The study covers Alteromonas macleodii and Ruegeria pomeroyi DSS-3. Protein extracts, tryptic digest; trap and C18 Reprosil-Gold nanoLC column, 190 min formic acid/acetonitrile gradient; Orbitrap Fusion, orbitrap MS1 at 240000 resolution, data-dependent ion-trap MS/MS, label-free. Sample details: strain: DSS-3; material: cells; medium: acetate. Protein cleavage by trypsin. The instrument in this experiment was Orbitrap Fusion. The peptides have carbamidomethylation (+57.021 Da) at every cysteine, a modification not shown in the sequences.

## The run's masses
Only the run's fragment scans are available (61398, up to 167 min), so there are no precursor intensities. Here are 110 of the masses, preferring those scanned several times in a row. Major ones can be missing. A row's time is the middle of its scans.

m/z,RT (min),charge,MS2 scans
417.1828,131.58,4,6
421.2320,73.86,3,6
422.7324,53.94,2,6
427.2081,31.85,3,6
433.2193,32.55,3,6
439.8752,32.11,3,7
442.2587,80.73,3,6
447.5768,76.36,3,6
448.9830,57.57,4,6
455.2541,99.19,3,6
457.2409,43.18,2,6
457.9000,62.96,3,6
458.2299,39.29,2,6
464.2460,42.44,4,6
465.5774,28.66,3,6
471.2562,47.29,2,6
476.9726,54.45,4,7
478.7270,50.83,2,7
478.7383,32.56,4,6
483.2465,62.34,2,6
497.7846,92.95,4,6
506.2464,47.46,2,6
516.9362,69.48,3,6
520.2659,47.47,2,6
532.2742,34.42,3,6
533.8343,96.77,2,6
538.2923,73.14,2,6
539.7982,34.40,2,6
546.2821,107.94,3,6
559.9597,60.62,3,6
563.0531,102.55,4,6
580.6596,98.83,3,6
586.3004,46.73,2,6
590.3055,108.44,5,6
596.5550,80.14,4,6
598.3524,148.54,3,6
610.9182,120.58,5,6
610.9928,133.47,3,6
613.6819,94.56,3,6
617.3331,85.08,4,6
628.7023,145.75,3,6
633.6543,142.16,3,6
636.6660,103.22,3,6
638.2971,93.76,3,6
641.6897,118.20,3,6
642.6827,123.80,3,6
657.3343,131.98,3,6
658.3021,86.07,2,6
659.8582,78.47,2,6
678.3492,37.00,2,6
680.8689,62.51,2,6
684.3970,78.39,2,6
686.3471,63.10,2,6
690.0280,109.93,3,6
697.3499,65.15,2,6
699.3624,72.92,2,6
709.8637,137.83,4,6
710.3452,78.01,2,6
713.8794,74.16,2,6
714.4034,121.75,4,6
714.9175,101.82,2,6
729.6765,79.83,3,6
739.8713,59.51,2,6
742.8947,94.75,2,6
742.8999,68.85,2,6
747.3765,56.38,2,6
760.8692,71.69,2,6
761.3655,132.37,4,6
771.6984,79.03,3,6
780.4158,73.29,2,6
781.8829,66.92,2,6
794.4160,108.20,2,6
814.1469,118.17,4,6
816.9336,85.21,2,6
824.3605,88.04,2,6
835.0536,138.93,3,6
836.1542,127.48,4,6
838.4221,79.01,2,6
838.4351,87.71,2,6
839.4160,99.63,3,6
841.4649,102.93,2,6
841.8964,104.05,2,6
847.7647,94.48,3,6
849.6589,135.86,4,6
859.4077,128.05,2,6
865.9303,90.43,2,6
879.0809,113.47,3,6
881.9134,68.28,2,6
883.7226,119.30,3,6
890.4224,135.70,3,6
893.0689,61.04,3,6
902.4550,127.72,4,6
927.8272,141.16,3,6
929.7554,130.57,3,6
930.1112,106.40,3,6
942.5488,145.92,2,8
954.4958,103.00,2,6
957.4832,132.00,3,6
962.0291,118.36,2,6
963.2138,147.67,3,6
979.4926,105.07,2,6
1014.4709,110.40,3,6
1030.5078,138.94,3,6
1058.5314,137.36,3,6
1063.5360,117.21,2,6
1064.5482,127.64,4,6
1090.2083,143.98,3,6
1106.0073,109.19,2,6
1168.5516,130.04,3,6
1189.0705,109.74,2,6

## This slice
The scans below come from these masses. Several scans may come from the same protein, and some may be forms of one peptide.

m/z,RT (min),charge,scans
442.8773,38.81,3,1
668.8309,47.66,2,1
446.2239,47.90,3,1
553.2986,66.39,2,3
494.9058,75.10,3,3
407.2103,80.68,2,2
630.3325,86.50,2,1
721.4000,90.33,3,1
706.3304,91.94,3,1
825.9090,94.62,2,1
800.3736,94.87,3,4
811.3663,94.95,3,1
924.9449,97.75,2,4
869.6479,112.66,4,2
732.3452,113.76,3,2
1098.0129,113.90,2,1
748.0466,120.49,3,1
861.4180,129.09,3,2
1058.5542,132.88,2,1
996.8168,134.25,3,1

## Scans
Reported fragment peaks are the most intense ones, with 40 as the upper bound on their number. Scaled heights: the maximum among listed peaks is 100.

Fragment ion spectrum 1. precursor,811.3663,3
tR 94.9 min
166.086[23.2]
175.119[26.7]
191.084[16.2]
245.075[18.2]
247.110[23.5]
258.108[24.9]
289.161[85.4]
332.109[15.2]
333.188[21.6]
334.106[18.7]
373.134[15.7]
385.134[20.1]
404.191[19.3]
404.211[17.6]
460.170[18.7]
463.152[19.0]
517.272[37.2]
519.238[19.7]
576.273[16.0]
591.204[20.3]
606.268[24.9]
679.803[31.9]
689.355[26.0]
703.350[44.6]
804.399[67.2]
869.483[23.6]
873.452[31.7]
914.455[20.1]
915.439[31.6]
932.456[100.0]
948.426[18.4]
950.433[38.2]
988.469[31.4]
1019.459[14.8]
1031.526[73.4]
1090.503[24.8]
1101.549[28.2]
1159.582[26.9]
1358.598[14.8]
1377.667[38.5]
Suggested sequence: no confident match
Seems to contain ions of: MSDEQVQTWLDNR (2+), giving y1 175.119, y2 289.161, b3 334.106, y3 404.191, b4 463.152, y4 517.272, b5 591.204, y5 703.350, y6 804.399, y7 932.456, y8 1031.526, y9 1159.582

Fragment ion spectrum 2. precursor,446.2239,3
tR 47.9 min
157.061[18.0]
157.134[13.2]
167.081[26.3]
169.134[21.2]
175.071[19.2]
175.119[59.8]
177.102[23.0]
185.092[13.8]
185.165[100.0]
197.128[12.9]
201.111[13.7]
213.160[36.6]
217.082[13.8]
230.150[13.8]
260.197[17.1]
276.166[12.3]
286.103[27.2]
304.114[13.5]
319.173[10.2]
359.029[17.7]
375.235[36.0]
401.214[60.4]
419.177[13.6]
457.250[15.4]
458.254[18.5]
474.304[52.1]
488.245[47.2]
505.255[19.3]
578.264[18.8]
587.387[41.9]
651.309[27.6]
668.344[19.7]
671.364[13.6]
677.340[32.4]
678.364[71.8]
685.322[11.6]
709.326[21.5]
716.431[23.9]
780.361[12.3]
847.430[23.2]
Suggested sequence: EMTKPVYSPER
Estimated confidence: 0.99
Peaks accounted for: {"175.119": "y1", "401.214": "y3", "201.111": "y3²⁺", "488.245": "y4", "651.309": "y5", "847.430": "y7", "668.344": "b6-H2O"}

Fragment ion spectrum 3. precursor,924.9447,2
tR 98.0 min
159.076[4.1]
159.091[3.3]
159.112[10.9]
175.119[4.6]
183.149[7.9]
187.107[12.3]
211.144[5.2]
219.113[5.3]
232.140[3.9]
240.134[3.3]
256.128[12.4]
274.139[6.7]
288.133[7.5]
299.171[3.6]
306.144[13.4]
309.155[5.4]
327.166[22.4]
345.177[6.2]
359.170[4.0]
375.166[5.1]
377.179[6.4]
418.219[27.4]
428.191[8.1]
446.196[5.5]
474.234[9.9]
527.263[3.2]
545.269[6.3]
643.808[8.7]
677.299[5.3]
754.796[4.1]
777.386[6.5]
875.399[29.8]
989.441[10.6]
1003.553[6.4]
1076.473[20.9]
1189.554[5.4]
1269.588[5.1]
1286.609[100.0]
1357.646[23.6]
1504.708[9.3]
Suggested sequence: SVSAFAPISNPTGSDWGR
Estimated confidence: 0.99
Peaks accounted for: {"175.119": "y1", "232.140": "y2", "418.219": "y3", "677.299": "y6", "875.399": "y8", "989.441": "y9", "1076.473": "y10", "1189.554": "y11", "1286.609": "y12", "643.808": "y12²⁺", "1357.646": "y13", "1504.708": "y14", "187.107": "b2", "274.139": "b3", "345.177": "b4", "1269.588": "y12-NH3", "256.128": "b3-H2O", "327.166": "b4-H2O", "474.234": "b5-H2O", "545.269": "b6-H2O", "159.112": "a2", "159.076": "SA internal", "183.149": "PI-CO internal", "211.144": "PI internal", "219.113": "AF internal", "288.133": "SAF-H2O internal", "306.144": "SAF internal", "377.179": "SAFA internal", "159.091": "imm W"}

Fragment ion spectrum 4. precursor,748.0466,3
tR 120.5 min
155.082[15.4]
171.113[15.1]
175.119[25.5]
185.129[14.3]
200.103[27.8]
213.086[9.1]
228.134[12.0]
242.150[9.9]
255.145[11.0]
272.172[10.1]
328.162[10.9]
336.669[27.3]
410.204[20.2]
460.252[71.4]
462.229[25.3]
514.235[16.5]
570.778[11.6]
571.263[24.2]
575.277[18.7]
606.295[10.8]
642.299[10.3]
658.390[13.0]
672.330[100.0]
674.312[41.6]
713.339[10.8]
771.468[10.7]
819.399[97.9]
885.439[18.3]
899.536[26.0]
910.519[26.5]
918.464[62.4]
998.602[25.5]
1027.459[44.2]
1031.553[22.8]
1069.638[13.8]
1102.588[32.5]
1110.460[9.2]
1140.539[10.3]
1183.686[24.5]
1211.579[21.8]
Suggested sequence: AGAQGWAAEQGIALVFPDTSPR
Estimated confidence: 0.99
Peaks accounted for: {"175.119": "y1", "272.172": "y2", "460.252": "y4", "575.277": "y5", "672.330": "y6", "336.669": "y6²⁺", "819.399": "y7", "410.204": "y7²⁺", "918.464": "y8", "1031.553": "y9", "1102.588": "y10", "200.103": "b3", "328.162": "b4", "571.263": "b6", "642.299": "b7", "713.339": "b8", "1027.459": "b11", "1140.539": "b12", "1211.579": "b13", "255.145": "y2-NH3", "171.113": "GI internal", "185.129": "IA internal", "213.086": "PD internal", "242.150": "GIA internal"}
Looks chimeric with: GAALNAVQIAELLGR (2+), giving y6 658.390, y7 771.468, y8 899.536, y9 998.602, y10 1069.638, y11 1183.686

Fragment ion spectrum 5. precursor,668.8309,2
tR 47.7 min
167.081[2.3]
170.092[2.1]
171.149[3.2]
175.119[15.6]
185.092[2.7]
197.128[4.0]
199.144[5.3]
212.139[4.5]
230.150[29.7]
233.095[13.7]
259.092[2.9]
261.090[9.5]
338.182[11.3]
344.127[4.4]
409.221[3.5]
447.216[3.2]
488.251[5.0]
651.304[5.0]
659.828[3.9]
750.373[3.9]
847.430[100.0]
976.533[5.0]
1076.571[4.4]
The same neutral mass as scan 2, in a different charge state and at about the same time. Shared peaks include that scan's y1, y4, y5 and y7.
Suggested sequence: EMTKPVYSPER
Estimated confidence: 0.99
Peaks accounted for: {"175.119": "y1", "488.251": "y4", "651.304": "y5", "750.373": "y6", "847.430": "y7", "1076.571": "y9", "261.090": "b2", "344.127": "b3-H2O", "233.095": "a2", "659.828": "precursor-H2O²⁺", "167.081": "SP-H2O internal", "185.092": "SP internal", "197.128": "PV internal", "212.139": "TK-H2O internal", "230.150": "TK internal"}

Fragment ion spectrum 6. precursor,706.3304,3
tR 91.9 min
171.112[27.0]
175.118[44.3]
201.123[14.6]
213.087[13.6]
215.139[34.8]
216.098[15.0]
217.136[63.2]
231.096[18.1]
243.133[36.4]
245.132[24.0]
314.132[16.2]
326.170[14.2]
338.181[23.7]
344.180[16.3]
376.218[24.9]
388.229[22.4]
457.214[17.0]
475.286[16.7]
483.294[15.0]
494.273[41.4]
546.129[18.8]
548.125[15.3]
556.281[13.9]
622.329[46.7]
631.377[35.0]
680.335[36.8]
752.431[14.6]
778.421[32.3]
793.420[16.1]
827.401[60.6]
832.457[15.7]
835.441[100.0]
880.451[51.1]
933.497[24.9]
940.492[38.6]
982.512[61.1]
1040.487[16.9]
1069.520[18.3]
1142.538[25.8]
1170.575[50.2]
Suggested sequence: MIETVSENACFGGVQGVYR
Estimated confidence: 0.99
Peaks accounted for: {"175.118": "y1", "338.181": "y2", "494.273": "y4", "622.329": "y5", "778.421": "y7", "835.441": "y8", "982.512": "y9", "1142.538": "y10", "245.132": "b2", "457.214": "b4-H2O", "556.281": "b5-H2O", "217.136": "a2", "201.123": "TV internal", "213.087": "ET-H2O internal", "215.139": "IE-CO internal", "231.096": "ET internal", "243.133": "IE internal", "326.170": "IET-H2O internal", "344.180": "IET internal"}
Looks chimeric with: VAQALSSLPSEVTNSGVVTQK (3+), giving b2 171.112, y3 376.218, y4 475.286, b5 483.294, y6 631.377, y8 832.457, y9 933.497

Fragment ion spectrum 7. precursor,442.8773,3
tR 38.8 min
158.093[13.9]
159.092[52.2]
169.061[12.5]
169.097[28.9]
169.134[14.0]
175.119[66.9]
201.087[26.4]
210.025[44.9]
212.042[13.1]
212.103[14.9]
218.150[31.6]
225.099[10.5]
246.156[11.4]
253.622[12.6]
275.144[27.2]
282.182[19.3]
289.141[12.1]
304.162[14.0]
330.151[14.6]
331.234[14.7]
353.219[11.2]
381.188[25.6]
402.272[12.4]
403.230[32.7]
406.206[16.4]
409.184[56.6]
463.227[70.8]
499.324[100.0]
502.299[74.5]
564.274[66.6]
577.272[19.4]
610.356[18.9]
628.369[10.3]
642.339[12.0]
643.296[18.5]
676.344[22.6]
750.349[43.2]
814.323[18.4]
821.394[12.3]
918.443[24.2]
Suggested sequence: PSSHPAWTGGSSR
Estimated confidence: 0.99
Peaks accounted for: {"175.119": "y1", "406.206": "y4", "463.227": "y5", "564.274": "y6", "750.349": "y7", "821.394": "y8", "918.443": "y9", "409.184": "b4", "253.622": "b5²⁺", "577.272": "b6", "289.141": "b6²⁺", "158.093": "y1-NH3", "381.188": "a4", "169.097": "PA internal", "225.099": "SH internal", "159.092": "imm W"}

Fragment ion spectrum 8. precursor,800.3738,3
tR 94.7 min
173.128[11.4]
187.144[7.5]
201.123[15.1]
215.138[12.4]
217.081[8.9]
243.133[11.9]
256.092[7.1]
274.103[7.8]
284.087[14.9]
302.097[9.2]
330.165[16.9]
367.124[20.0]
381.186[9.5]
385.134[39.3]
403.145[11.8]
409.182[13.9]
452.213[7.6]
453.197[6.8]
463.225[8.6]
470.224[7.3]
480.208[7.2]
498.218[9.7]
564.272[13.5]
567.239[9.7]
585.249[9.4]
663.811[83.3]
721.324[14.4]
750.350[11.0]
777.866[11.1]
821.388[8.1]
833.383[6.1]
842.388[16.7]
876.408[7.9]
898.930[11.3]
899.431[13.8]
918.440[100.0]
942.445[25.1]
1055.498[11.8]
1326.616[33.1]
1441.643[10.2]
Against scan 7, this peptide measures about 1072.49 Da heavier. Shared peaks include that scan's y5, y6, y7, y8 and y9.
Suggested sequence: EGDTLSLEIDPSSHPAWTGGSSR
Estimated confidence: 0.99
Peaks accounted for: {"463.225": "y5", "564.272": "y6", "750.350": "y7", "821.388": "y8", "918.440": "y9", "1055.498": "y10", "1326.616": "y13", "663.811": "y13²⁺", "1441.643": "y14", "721.324": "y14²⁺", "777.866": "y15²⁺", "842.388": "y16²⁺", "898.930": "y17²⁺", "942.445": "y18²⁺", "302.097": "b3", "403.145": "b4", "833.383": "y16-H2O²⁺", "284.087": "b3-H2O", "385.134": "b4-H2O", "498.218": "b5-H2O", "585.249": "b6-H2O", "274.103": "a3", "173.128": "LS-CO internal", "187.144": "TL-CO internal", "201.123": "LS internal", "215.138": "TL internal", "217.081": "DT internal", "243.133": "LE internal", "330.165": "DTL internal", "409.182": "PSSH internal", "899.431": "y17²⁺ iso1"}

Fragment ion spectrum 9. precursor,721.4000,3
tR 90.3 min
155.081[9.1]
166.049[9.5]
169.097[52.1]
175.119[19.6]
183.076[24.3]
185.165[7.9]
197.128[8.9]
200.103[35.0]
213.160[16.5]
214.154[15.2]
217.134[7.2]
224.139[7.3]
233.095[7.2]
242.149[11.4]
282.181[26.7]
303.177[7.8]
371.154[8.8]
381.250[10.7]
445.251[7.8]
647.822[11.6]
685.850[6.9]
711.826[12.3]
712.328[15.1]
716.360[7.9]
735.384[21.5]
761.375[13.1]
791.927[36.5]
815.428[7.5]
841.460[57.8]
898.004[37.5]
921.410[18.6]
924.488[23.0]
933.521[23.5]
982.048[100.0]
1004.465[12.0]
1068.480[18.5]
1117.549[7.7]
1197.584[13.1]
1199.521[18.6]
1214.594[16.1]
Suggested sequence: AQPAIVLVRPQMGENIGAAAR
Estimated confidence: 0.99
Peaks accounted for: {"175.119": "y1", "445.251": "y5", "1117.549": "y11", "1214.594": "y12", "685.850": "y13²⁺", "735.384": "y14²⁺", "791.927": "y15²⁺", "841.460": "y16²⁺", "898.004": "y17²⁺", "933.521": "y18²⁺", "982.048": "y19²⁺", "200.103": "b2", "183.076": "b2-NH3", "169.097": "PA internal", "185.165": "IV-CO internal", "213.160": "IV internal", "242.149": "IGA internal", "282.181": "PAI internal", "381.250": "PAIV internal"}

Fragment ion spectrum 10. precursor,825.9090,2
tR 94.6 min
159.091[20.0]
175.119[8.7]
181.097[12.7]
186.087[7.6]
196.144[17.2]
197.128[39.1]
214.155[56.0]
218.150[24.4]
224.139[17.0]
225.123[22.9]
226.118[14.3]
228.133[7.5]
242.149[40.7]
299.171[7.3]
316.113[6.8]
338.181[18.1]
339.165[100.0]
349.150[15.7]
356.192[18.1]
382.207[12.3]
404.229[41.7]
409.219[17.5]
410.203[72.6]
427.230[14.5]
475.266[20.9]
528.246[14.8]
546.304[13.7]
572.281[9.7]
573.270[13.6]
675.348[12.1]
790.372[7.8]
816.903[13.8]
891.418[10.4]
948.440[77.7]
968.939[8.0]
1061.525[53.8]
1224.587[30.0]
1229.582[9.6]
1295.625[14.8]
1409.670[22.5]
Suggested sequence: QLNAYLGTDEAAWAK
Estimated confidence: 0.99
Peaks accounted for: {"218.150": "y2", "404.229": "y3", "475.266": "y4", "546.304": "y5", "675.348": "y6", "790.372": "y7", "891.418": "y8", "948.440": "y9", "1061.525": "y10", "1224.587": "y11", "1295.625": "y12", "1409.670": "y13", "242.149": "b2", "356.192": "b3", "427.230": "b4", "224.139": "b2-H2O", "225.123": "b2-NH3", "338.181": "b3-H2O", "339.165": "b3-NH3", "409.219": "b4-H2O", "410.203": "b4-NH3", "572.281": "b5-H2O", "573.270": "b5-NH3", "1229.582": "b12-H2O", "214.155": "a2", "816.903": "precursor-H2O²⁺", "186.087": "NA internal", "228.133": "LN internal", "299.171": "LNA internal", "316.113": "DEA internal", "349.150": "NAY internal", "159.091": "imm W"}

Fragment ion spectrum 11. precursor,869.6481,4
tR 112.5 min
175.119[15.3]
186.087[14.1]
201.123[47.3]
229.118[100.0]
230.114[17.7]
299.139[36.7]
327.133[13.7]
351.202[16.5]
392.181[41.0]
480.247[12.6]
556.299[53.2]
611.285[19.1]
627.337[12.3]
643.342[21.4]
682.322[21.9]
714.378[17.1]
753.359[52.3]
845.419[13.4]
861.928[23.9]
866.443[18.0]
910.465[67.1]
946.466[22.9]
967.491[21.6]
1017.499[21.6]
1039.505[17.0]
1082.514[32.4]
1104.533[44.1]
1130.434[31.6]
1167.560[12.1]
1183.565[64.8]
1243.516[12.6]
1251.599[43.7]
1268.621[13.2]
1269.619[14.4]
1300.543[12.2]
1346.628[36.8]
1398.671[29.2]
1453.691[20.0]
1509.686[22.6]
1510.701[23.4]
Suggested sequence: GEGVADHADYDLGQGAGFYVNATQEPWAPHFR
Estimated confidence: 0.90
Peaks accounted for: {"175.119": "y1", "556.299": "y4", "627.337": "y5", "910.465": "y7", "1039.505": "y8", "1167.560": "y9", "1268.621": "y10", "1453.691": "y12", "1130.434": "b11", "1243.516": "b12", "1300.543": "b13", "1251.599": "y10-NH3", "186.087": "GAG internal", "392.181": "YDL internal", "1269.619": "y10 iso1"}

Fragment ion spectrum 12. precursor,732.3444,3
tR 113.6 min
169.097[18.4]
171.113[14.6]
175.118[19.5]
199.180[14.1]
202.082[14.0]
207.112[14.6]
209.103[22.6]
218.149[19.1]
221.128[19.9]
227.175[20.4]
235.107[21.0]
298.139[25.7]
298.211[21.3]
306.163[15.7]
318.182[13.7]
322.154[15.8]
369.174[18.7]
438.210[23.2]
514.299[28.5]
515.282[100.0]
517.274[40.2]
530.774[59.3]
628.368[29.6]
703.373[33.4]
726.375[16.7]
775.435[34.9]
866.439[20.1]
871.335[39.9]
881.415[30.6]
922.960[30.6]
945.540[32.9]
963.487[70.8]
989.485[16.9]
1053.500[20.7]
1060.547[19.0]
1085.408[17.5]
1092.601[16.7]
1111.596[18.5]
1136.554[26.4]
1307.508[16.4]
Suggested sequence: HASAATGCDMTFGLFLPAEAK
Estimated confidence: 0.99
Peaks accounted for: {"218.149": "y2", "515.282": "y5", "628.368": "y6", "775.435": "y7", "945.540": "y9", "1092.601": "y10", "209.103": "b2", "438.210": "b5", "871.335": "b9", "1307.508": "b13", "1085.408": "b11-H2O", "298.139": "PAE internal", "318.182": "FGL internal", "369.174": "PAEA internal"}
Looks chimeric with: SNFLLHYNFPPYSVGEVGR (3+), giving y1 175.118, b2 202.082, y5 517.274, y7 703.373, y8 866.439, y9 963.487, b8 989.485, y10 1060.547, b9 1136.554

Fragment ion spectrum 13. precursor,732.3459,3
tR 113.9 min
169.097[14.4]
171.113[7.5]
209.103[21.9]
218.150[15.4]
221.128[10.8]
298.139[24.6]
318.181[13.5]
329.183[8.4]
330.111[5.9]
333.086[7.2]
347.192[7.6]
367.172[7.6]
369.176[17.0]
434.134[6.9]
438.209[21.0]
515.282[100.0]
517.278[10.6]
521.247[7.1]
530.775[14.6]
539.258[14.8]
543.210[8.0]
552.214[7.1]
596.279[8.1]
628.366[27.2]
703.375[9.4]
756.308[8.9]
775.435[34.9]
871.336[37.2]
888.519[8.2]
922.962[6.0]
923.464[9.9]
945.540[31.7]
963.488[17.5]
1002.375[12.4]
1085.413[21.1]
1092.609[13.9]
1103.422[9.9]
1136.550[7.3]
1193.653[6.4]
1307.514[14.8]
The same precursor as scan 12 and at about the same time. The peaks in common include that scan's b9, b13, y2, y5, y6, y7, y9 and y10.
Suggested sequence: HASAATGCDMTFGLFLPAEAK
Estimated confidence: 0.99
Peaks accounted for: {"218.150": "y2", "347.192": "y3", "515.282": "y5", "628.366": "y6", "775.435": "y7", "888.519": "y8", "945.540": "y9", "1092.609": "y10", "1193.653": "y11", "209.103": "b2", "367.172": "b4", "438.209": "b5", "539.258": "b6", "596.279": "b7", "756.308": "b8", "871.336": "b9", "1002.375": "b10", "1103.422": "b11", "552.214": "b11²⁺", "1307.514": "b13", "329.183": "y3-H2O", "521.247": "b6-H2O", "1085.413": "b11-H2O", "543.210": "b11-H2O²⁺", "169.097": "PA internal", "171.113": "GL internal", "298.139": "PAE internal", "318.181": "FGL internal", "333.086": "GCD internal", "369.176": "PAEA internal", "434.134": "TGCD internal"}

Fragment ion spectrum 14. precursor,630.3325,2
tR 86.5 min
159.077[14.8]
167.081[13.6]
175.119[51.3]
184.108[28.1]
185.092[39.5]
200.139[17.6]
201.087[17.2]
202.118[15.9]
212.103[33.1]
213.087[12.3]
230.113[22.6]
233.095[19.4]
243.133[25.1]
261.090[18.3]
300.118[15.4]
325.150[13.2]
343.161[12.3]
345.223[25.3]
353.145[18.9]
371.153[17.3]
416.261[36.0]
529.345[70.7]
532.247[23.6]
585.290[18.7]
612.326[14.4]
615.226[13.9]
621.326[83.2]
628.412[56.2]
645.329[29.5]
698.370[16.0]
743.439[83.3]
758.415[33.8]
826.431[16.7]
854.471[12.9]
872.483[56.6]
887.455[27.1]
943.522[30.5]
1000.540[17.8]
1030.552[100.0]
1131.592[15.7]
Suggested sequence: QTSAEDVLAAVR
Estimated confidence: 0.99
Peaks accounted for: {"175.119": "y1", "345.223": "y3", "416.261": "y4", "529.345": "y5", "628.412": "y6", "743.439": "y7", "872.483": "y8", "943.522": "y9", "1030.552": "y10", "1131.592": "y11", "230.113": "b2", "854.471": "y8-H2O", "212.103": "b2-H2O", "213.087": "b2-NH3", "300.118": "b3-NH3", "371.153": "b4-NH3", "615.226": "b6-NH3", "202.118": "a2", "621.326": "precursor-H2O²⁺", "159.077": "SA internal", "201.087": "AE internal"}
Looks chimeric with: EMLELINNER (2+), giving b2 261.090, y4 532.247, y5 645.329, y6 758.415, y7 887.455, y8 1000.540

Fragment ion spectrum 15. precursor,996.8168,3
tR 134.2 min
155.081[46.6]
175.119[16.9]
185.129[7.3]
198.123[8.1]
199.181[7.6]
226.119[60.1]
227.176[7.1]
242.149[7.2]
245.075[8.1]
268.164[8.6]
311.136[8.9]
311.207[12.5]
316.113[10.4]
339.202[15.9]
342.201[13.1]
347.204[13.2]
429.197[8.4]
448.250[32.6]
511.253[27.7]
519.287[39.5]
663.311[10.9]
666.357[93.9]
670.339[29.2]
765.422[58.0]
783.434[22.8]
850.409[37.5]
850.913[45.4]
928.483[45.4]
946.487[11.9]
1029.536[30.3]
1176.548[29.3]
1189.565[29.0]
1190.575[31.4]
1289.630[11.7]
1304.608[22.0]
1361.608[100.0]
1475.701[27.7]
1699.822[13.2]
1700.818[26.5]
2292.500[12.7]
Suggested sequence: LLDEAQLYDDLPGALGDCTYVFATTAR
Estimated confidence: 0.99
Peaks accounted for: {"175.119": "y1", "347.204": "y3", "448.250": "y4", "519.287": "y5", "666.357": "y6", "765.422": "y7", "928.483": "y8", "1029.536": "y9", "1189.565": "y10", "1304.608": "y11", "1361.608": "y12", "1699.822": "y16", "850.409": "y16²⁺", "227.176": "b2", "342.201": "b3", "670.339": "b6", "783.434": "b7", "946.487": "b8", "1176.548": "b10", "1289.630": "b11", "199.181": "a2", "155.081": "PG internal", "185.129": "AL internal", "226.119": "PGA internal", "242.149": "QL internal", "245.075": "DE internal", "268.164": "LPG internal", "316.113": "DEA internal", "339.202": "LPGA internal", "429.197": "LDEA internal", "511.253": "TYVF internal", "850.913": "y16²⁺ iso1", "1190.575": "y10 iso1", "1700.818": "y16 iso1"}

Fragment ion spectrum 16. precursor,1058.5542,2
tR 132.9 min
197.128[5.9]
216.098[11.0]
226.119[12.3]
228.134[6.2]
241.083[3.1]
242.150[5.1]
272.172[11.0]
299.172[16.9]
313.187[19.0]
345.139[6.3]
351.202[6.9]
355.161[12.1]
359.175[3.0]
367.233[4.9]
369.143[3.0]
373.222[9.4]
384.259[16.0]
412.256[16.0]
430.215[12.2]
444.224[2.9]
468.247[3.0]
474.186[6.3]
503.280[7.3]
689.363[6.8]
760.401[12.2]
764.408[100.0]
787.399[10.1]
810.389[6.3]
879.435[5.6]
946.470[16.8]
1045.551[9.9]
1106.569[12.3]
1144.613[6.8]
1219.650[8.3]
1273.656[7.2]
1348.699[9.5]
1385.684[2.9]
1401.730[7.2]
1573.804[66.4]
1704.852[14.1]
Suggested sequence: AAIGVMPQELNLDPFFTPR
Estimated confidence: 0.90
Peaks accounted for: {"272.172": "y2", "373.222": "y3", "764.408": "y6", "879.435": "y7", "1106.569": "y9", "1219.650": "y10", "1348.699": "y11", "1573.804": "y13", "787.399": "y13²⁺", "1704.852": "y14", "313.187": "b4", "412.256": "b5", "384.259": "a5", "226.119": "PQ internal", "228.134": "LN internal", "242.150": "AIG internal", "355.161": "PQE internal", "468.247": "PQEL internal"}

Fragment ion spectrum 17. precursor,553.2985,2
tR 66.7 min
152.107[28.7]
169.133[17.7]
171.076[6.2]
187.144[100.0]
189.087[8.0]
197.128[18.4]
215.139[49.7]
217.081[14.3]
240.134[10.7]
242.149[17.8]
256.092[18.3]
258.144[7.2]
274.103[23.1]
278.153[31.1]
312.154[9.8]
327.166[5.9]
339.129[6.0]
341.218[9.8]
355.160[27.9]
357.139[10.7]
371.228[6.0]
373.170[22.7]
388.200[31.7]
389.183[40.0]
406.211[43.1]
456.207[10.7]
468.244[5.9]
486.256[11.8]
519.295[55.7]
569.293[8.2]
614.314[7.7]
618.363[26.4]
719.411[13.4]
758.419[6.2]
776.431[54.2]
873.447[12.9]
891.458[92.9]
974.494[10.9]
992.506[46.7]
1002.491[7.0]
Suggested sequence: LTDGTVIQMK
Estimated confidence: 0.99
Peaks accounted for: {"278.153": "y2", "406.211": "y3", "519.295": "y4", "618.363": "y5", "719.411": "y6", "776.431": "y7", "891.458": "y8", "992.506": "y9", "215.139": "b2", "388.200": "y3-H2O", "389.183": "y3-NH3", "758.419": "y7-H2O", "873.447": "y8-H2O", "974.494": "y9-H2O", "197.128": "b2-H2O", "312.154": "b3-H2O", "569.293": "b6-H2O", "187.144": "a2", "189.087": "TD-CO internal", "217.081": "TD internal", "240.134": "GTV-H2O internal", "242.149": "IQ internal", "256.092": "TDG-H2O internal", "258.144": "GTV internal", "274.103": "TDG internal", "341.218": "VIQ internal", "371.228": "GTVI internal", "373.170": "DGTV internal"}

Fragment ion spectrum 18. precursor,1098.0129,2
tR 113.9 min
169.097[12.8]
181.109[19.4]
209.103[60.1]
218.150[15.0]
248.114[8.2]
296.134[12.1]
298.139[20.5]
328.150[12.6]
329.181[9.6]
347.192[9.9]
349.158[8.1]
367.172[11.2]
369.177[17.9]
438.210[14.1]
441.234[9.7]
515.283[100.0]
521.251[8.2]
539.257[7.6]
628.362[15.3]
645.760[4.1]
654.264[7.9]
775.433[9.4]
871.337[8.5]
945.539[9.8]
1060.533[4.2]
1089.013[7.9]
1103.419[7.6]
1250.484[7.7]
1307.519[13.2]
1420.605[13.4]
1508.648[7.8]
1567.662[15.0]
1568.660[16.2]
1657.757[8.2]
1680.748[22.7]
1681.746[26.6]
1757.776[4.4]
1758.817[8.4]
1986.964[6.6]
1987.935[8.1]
Same neutral mass as scan 12, at another charge and at about the same time. Shared peaks include that scan's b5, b9, b13, y2, y5, y6, y7 and y9.
Suggested sequence: HASAATGCDMTFGLFLPAEAK
Estimated confidence: 0.99
Peaks accounted for: {"218.150": "y2", "347.192": "y3", "515.283": "y5", "628.362": "y6", "775.433": "y7", "945.539": "y9", "209.103": "b2", "296.134": "b3", "367.172": "b4", "438.210": "b5", "539.257": "b6", "871.337": "b9", "1103.419": "b11", "1250.484": "b12", "1307.519": "b13", "654.264": "b13²⁺", "1420.605": "b14", "1567.662": "b15", "1680.748": "b16", "329.181": "y3-H2O", "349.158": "b4-H2O", "521.251": "b6-H2O", "181.109": "a2", "1089.013": "precursor-H2O²⁺", "169.097": "PA internal", "298.139": "PAE internal", "369.177": "PAEA internal", "1568.660": "b15 iso1", "1681.746": "b16 iso1"}

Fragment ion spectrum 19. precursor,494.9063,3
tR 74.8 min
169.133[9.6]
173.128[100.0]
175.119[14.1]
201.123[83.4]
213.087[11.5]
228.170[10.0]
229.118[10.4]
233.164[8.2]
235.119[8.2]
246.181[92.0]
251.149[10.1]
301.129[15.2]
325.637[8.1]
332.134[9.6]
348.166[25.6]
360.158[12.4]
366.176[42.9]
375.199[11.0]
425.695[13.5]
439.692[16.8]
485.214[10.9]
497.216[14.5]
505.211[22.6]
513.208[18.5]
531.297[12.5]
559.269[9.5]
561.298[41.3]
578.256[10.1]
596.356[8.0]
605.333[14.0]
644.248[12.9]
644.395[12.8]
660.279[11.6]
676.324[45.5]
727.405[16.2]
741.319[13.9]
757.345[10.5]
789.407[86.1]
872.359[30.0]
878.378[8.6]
Suggested sequence: DIHPDYHMIDVK
Estimated confidence: 0.99
Peaks accounted for: {"246.181": "y2", "605.333": "y5", "559.269": "y9²⁺", "229.118": "b2", "366.176": "b3", "578.256": "b5", "741.319": "b6", "878.378": "b7", "439.692": "b7²⁺", "505.211": "b8²⁺", "228.170": "y2-H2O", "348.166": "b3-H2O", "201.123": "a2", "360.158": "MID internal", "497.216": "HMID internal", "513.208": "HPDY internal", "644.248": "PDYHM internal"}

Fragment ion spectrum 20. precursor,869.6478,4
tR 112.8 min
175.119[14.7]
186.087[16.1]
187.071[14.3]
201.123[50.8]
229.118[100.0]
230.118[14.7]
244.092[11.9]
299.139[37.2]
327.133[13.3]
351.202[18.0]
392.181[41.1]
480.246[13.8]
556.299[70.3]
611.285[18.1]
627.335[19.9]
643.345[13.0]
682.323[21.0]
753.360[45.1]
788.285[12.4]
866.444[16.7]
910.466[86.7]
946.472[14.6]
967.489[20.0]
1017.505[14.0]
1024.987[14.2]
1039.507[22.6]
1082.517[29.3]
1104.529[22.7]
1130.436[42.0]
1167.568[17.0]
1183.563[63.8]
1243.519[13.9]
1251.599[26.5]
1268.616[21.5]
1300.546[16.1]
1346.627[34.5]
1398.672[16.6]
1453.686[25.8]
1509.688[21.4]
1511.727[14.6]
Same precursor as scan 11 and at about the same time. Recurring here: that scan's y1, y4, y5, y7, y8, y9, y10 and y12.
Suggested sequence: GEGVADHADYDLGQGAGFYVNATQEPWAPHFR
Estimated confidence: 0.90
Peaks accounted for: {"175.119": "y1", "556.299": "y4", "627.335": "y5", "910.466": "y7", "1039.507": "y8", "1167.568": "y9", "1268.616": "y10", "1453.686": "y12", "187.071": "b2", "244.092": "b3", "1130.436": "b11", "1243.519": "b12", "1300.546": "b13", "1251.599": "y10-NH3", "186.087": "GAG internal", "392.181": "YDL internal"}

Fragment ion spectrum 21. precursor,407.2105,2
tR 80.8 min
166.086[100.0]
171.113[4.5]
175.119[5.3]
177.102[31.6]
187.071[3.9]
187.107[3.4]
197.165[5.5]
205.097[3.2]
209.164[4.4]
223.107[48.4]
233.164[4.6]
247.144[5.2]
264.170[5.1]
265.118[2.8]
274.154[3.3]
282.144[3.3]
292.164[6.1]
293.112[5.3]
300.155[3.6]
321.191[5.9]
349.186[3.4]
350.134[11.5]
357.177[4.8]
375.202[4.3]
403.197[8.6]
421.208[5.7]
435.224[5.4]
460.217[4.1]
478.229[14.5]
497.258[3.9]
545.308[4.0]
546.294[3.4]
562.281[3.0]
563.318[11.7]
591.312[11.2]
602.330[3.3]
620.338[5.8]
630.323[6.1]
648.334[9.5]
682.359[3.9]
Suggested sequence: KYEGLGF
Estimated confidence: 0.98
Peaks accounted for: {"166.086": "y1", "223.107": "y2", "292.164": "b2", "421.208": "b3", "478.229": "b4", "591.312": "b5", "648.334": "b6", "205.097": "y2-H2O", "375.202": "y4-H2O", "274.154": "b2-H2O", "403.197": "b3-H2O", "460.217": "b4-H2O", "630.323": "b6-H2O", "264.170": "a2", "563.318": "a5", "620.338": "a6", "171.113": "GL internal", "187.071": "EG internal", "265.118": "YE-CO internal", "282.144": "EGL-H2O internal", "293.112": "YE internal", "300.155": "EGL internal", "350.134": "YEG internal", "357.177": "EGLG internal"}

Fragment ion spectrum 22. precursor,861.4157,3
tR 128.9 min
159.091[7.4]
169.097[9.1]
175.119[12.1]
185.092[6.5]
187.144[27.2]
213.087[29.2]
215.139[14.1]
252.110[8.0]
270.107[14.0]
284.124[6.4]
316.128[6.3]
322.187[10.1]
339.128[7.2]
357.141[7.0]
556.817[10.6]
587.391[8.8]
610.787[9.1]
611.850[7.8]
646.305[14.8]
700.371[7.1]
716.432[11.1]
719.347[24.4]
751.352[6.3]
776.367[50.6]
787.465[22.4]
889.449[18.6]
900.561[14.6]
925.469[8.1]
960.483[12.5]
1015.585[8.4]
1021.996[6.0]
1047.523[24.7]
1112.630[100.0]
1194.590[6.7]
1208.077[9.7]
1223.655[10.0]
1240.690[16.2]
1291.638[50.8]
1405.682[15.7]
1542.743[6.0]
Suggested sequence: APDGSIWEIAHNPFSALGPNGEFR
Estimated confidence: 0.99
Peaks accounted for: {"175.119": "y1", "322.187": "y2", "719.347": "y6", "776.367": "y7", "889.449": "y8", "960.483": "y9", "1047.523": "y10", "1194.590": "y11", "1291.638": "y12", "1405.682": "y13", "1542.743": "y14", "169.097": "b2", "284.124": "b3", "646.305": "b12²⁺", "185.092": "PD-CO internal", "213.087": "PD internal", "252.110": "HN internal", "270.107": "PDG internal", "316.128": "WE internal", "357.141": "PDGS internal", "159.091": "imm W"}
Looks chimeric with: TLSTMLAQAGGVTIQPDIAEVTVIR (3+), giving b2 215.139, y5 587.391, y6 716.432, y7 787.465, y10 1112.630, y11 1240.690

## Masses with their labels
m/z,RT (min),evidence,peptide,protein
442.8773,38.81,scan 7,PSSHPAWTGGSSR,rpmE
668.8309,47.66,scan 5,EMTKPVYSPER,trmJ
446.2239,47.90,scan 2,EMTKPVYSPER,trmJ
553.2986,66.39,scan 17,LTDGTVIQMK,rpmE
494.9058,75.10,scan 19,DIHPDYHMIDVK,rpmE
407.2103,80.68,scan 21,KYEGLGF,rpmE
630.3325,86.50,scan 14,QTSAEDVLAAVR,"ABC transporter, ATP-binding protein (Q5LLS4)"
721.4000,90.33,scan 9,AQPAIVLVRPQMGENIGAAAR,trmJ
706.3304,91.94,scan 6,MIETVSENACFGGVQGVYR,S-formylglutathione hydrolase (Q5LLU2)
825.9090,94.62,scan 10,QLNAYLGTDEAAWAK,S-formylglutathione hydrolase (Q5LLU2)
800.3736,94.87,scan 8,EGDTLSLEIDPSSHPAWTGGSSR,rpmE
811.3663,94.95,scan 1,no label,-
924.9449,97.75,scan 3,SVSAFAPISNPTGSDWGR,S-formylglutathione hydrolase (Q5LLU2)
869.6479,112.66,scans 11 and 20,GEGVADHADYDLGQGAGFYVNATQEPWAPHFR,S-formylglutathione hydrolase (Q5LLU2)
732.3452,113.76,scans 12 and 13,HASAATGCDMTFGLFLPAEAK,S-formylglutathione hydrolase (Q5LLU2)
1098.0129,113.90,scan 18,HASAATGCDMTFGLFLPAEAK,S-formylglutathione hydrolase (Q5LLU2)
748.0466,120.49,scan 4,AGAQGWAAEQGIALVFPDTSPR,S-formylglutathione hydrolase (Q5LLU2)
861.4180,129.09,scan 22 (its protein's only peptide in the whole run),APDGSIWEIAHNPFSALGPNGEFR,Glyoxalase family protein (Q5LTX3) (rests on one peptide)
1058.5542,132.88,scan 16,AAIGVMPQELNLDPFFTPR,"ABC transporter, ATP-binding protein (Q5LLS4)"
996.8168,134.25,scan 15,LLDEAQLYDDLPGALGDCTYVFATTAR,trmJ

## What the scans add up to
- Scans 2, 5, 9 and 15: 3 peptides of tRNA (cytidine/uridine-2'-O-)-methyltransferase TrmJ (trmJ, Q5LRS0). These scans cover residues 6-26, 60-86 and 89-99 of its 248 residues.
- Scans 3, 4, 6, 10, 11, 12, 13, 18 and 20: 6 peptides of S-formylglutathione hydrolase (SPO3829, Q5LLU2). These scans cover residues 1-40, 64-117, 166-183 and 185-199 of its 278 residues.
- Scans 7, 8, 17, 19 and 21: 5 peptides of Large ribosomal subunit protein bL31 (rpmE, Q5LNE9). These scans cover residues 4-25, 31-53 and 67-73 of its 73 residues.
- Scans 14 and 16: 2 peptides of ABC transporter, ATP-binding protein (SPO3847, Q5LLS4). These scans cover residues 84-102 and 271-282 of its 309 residues.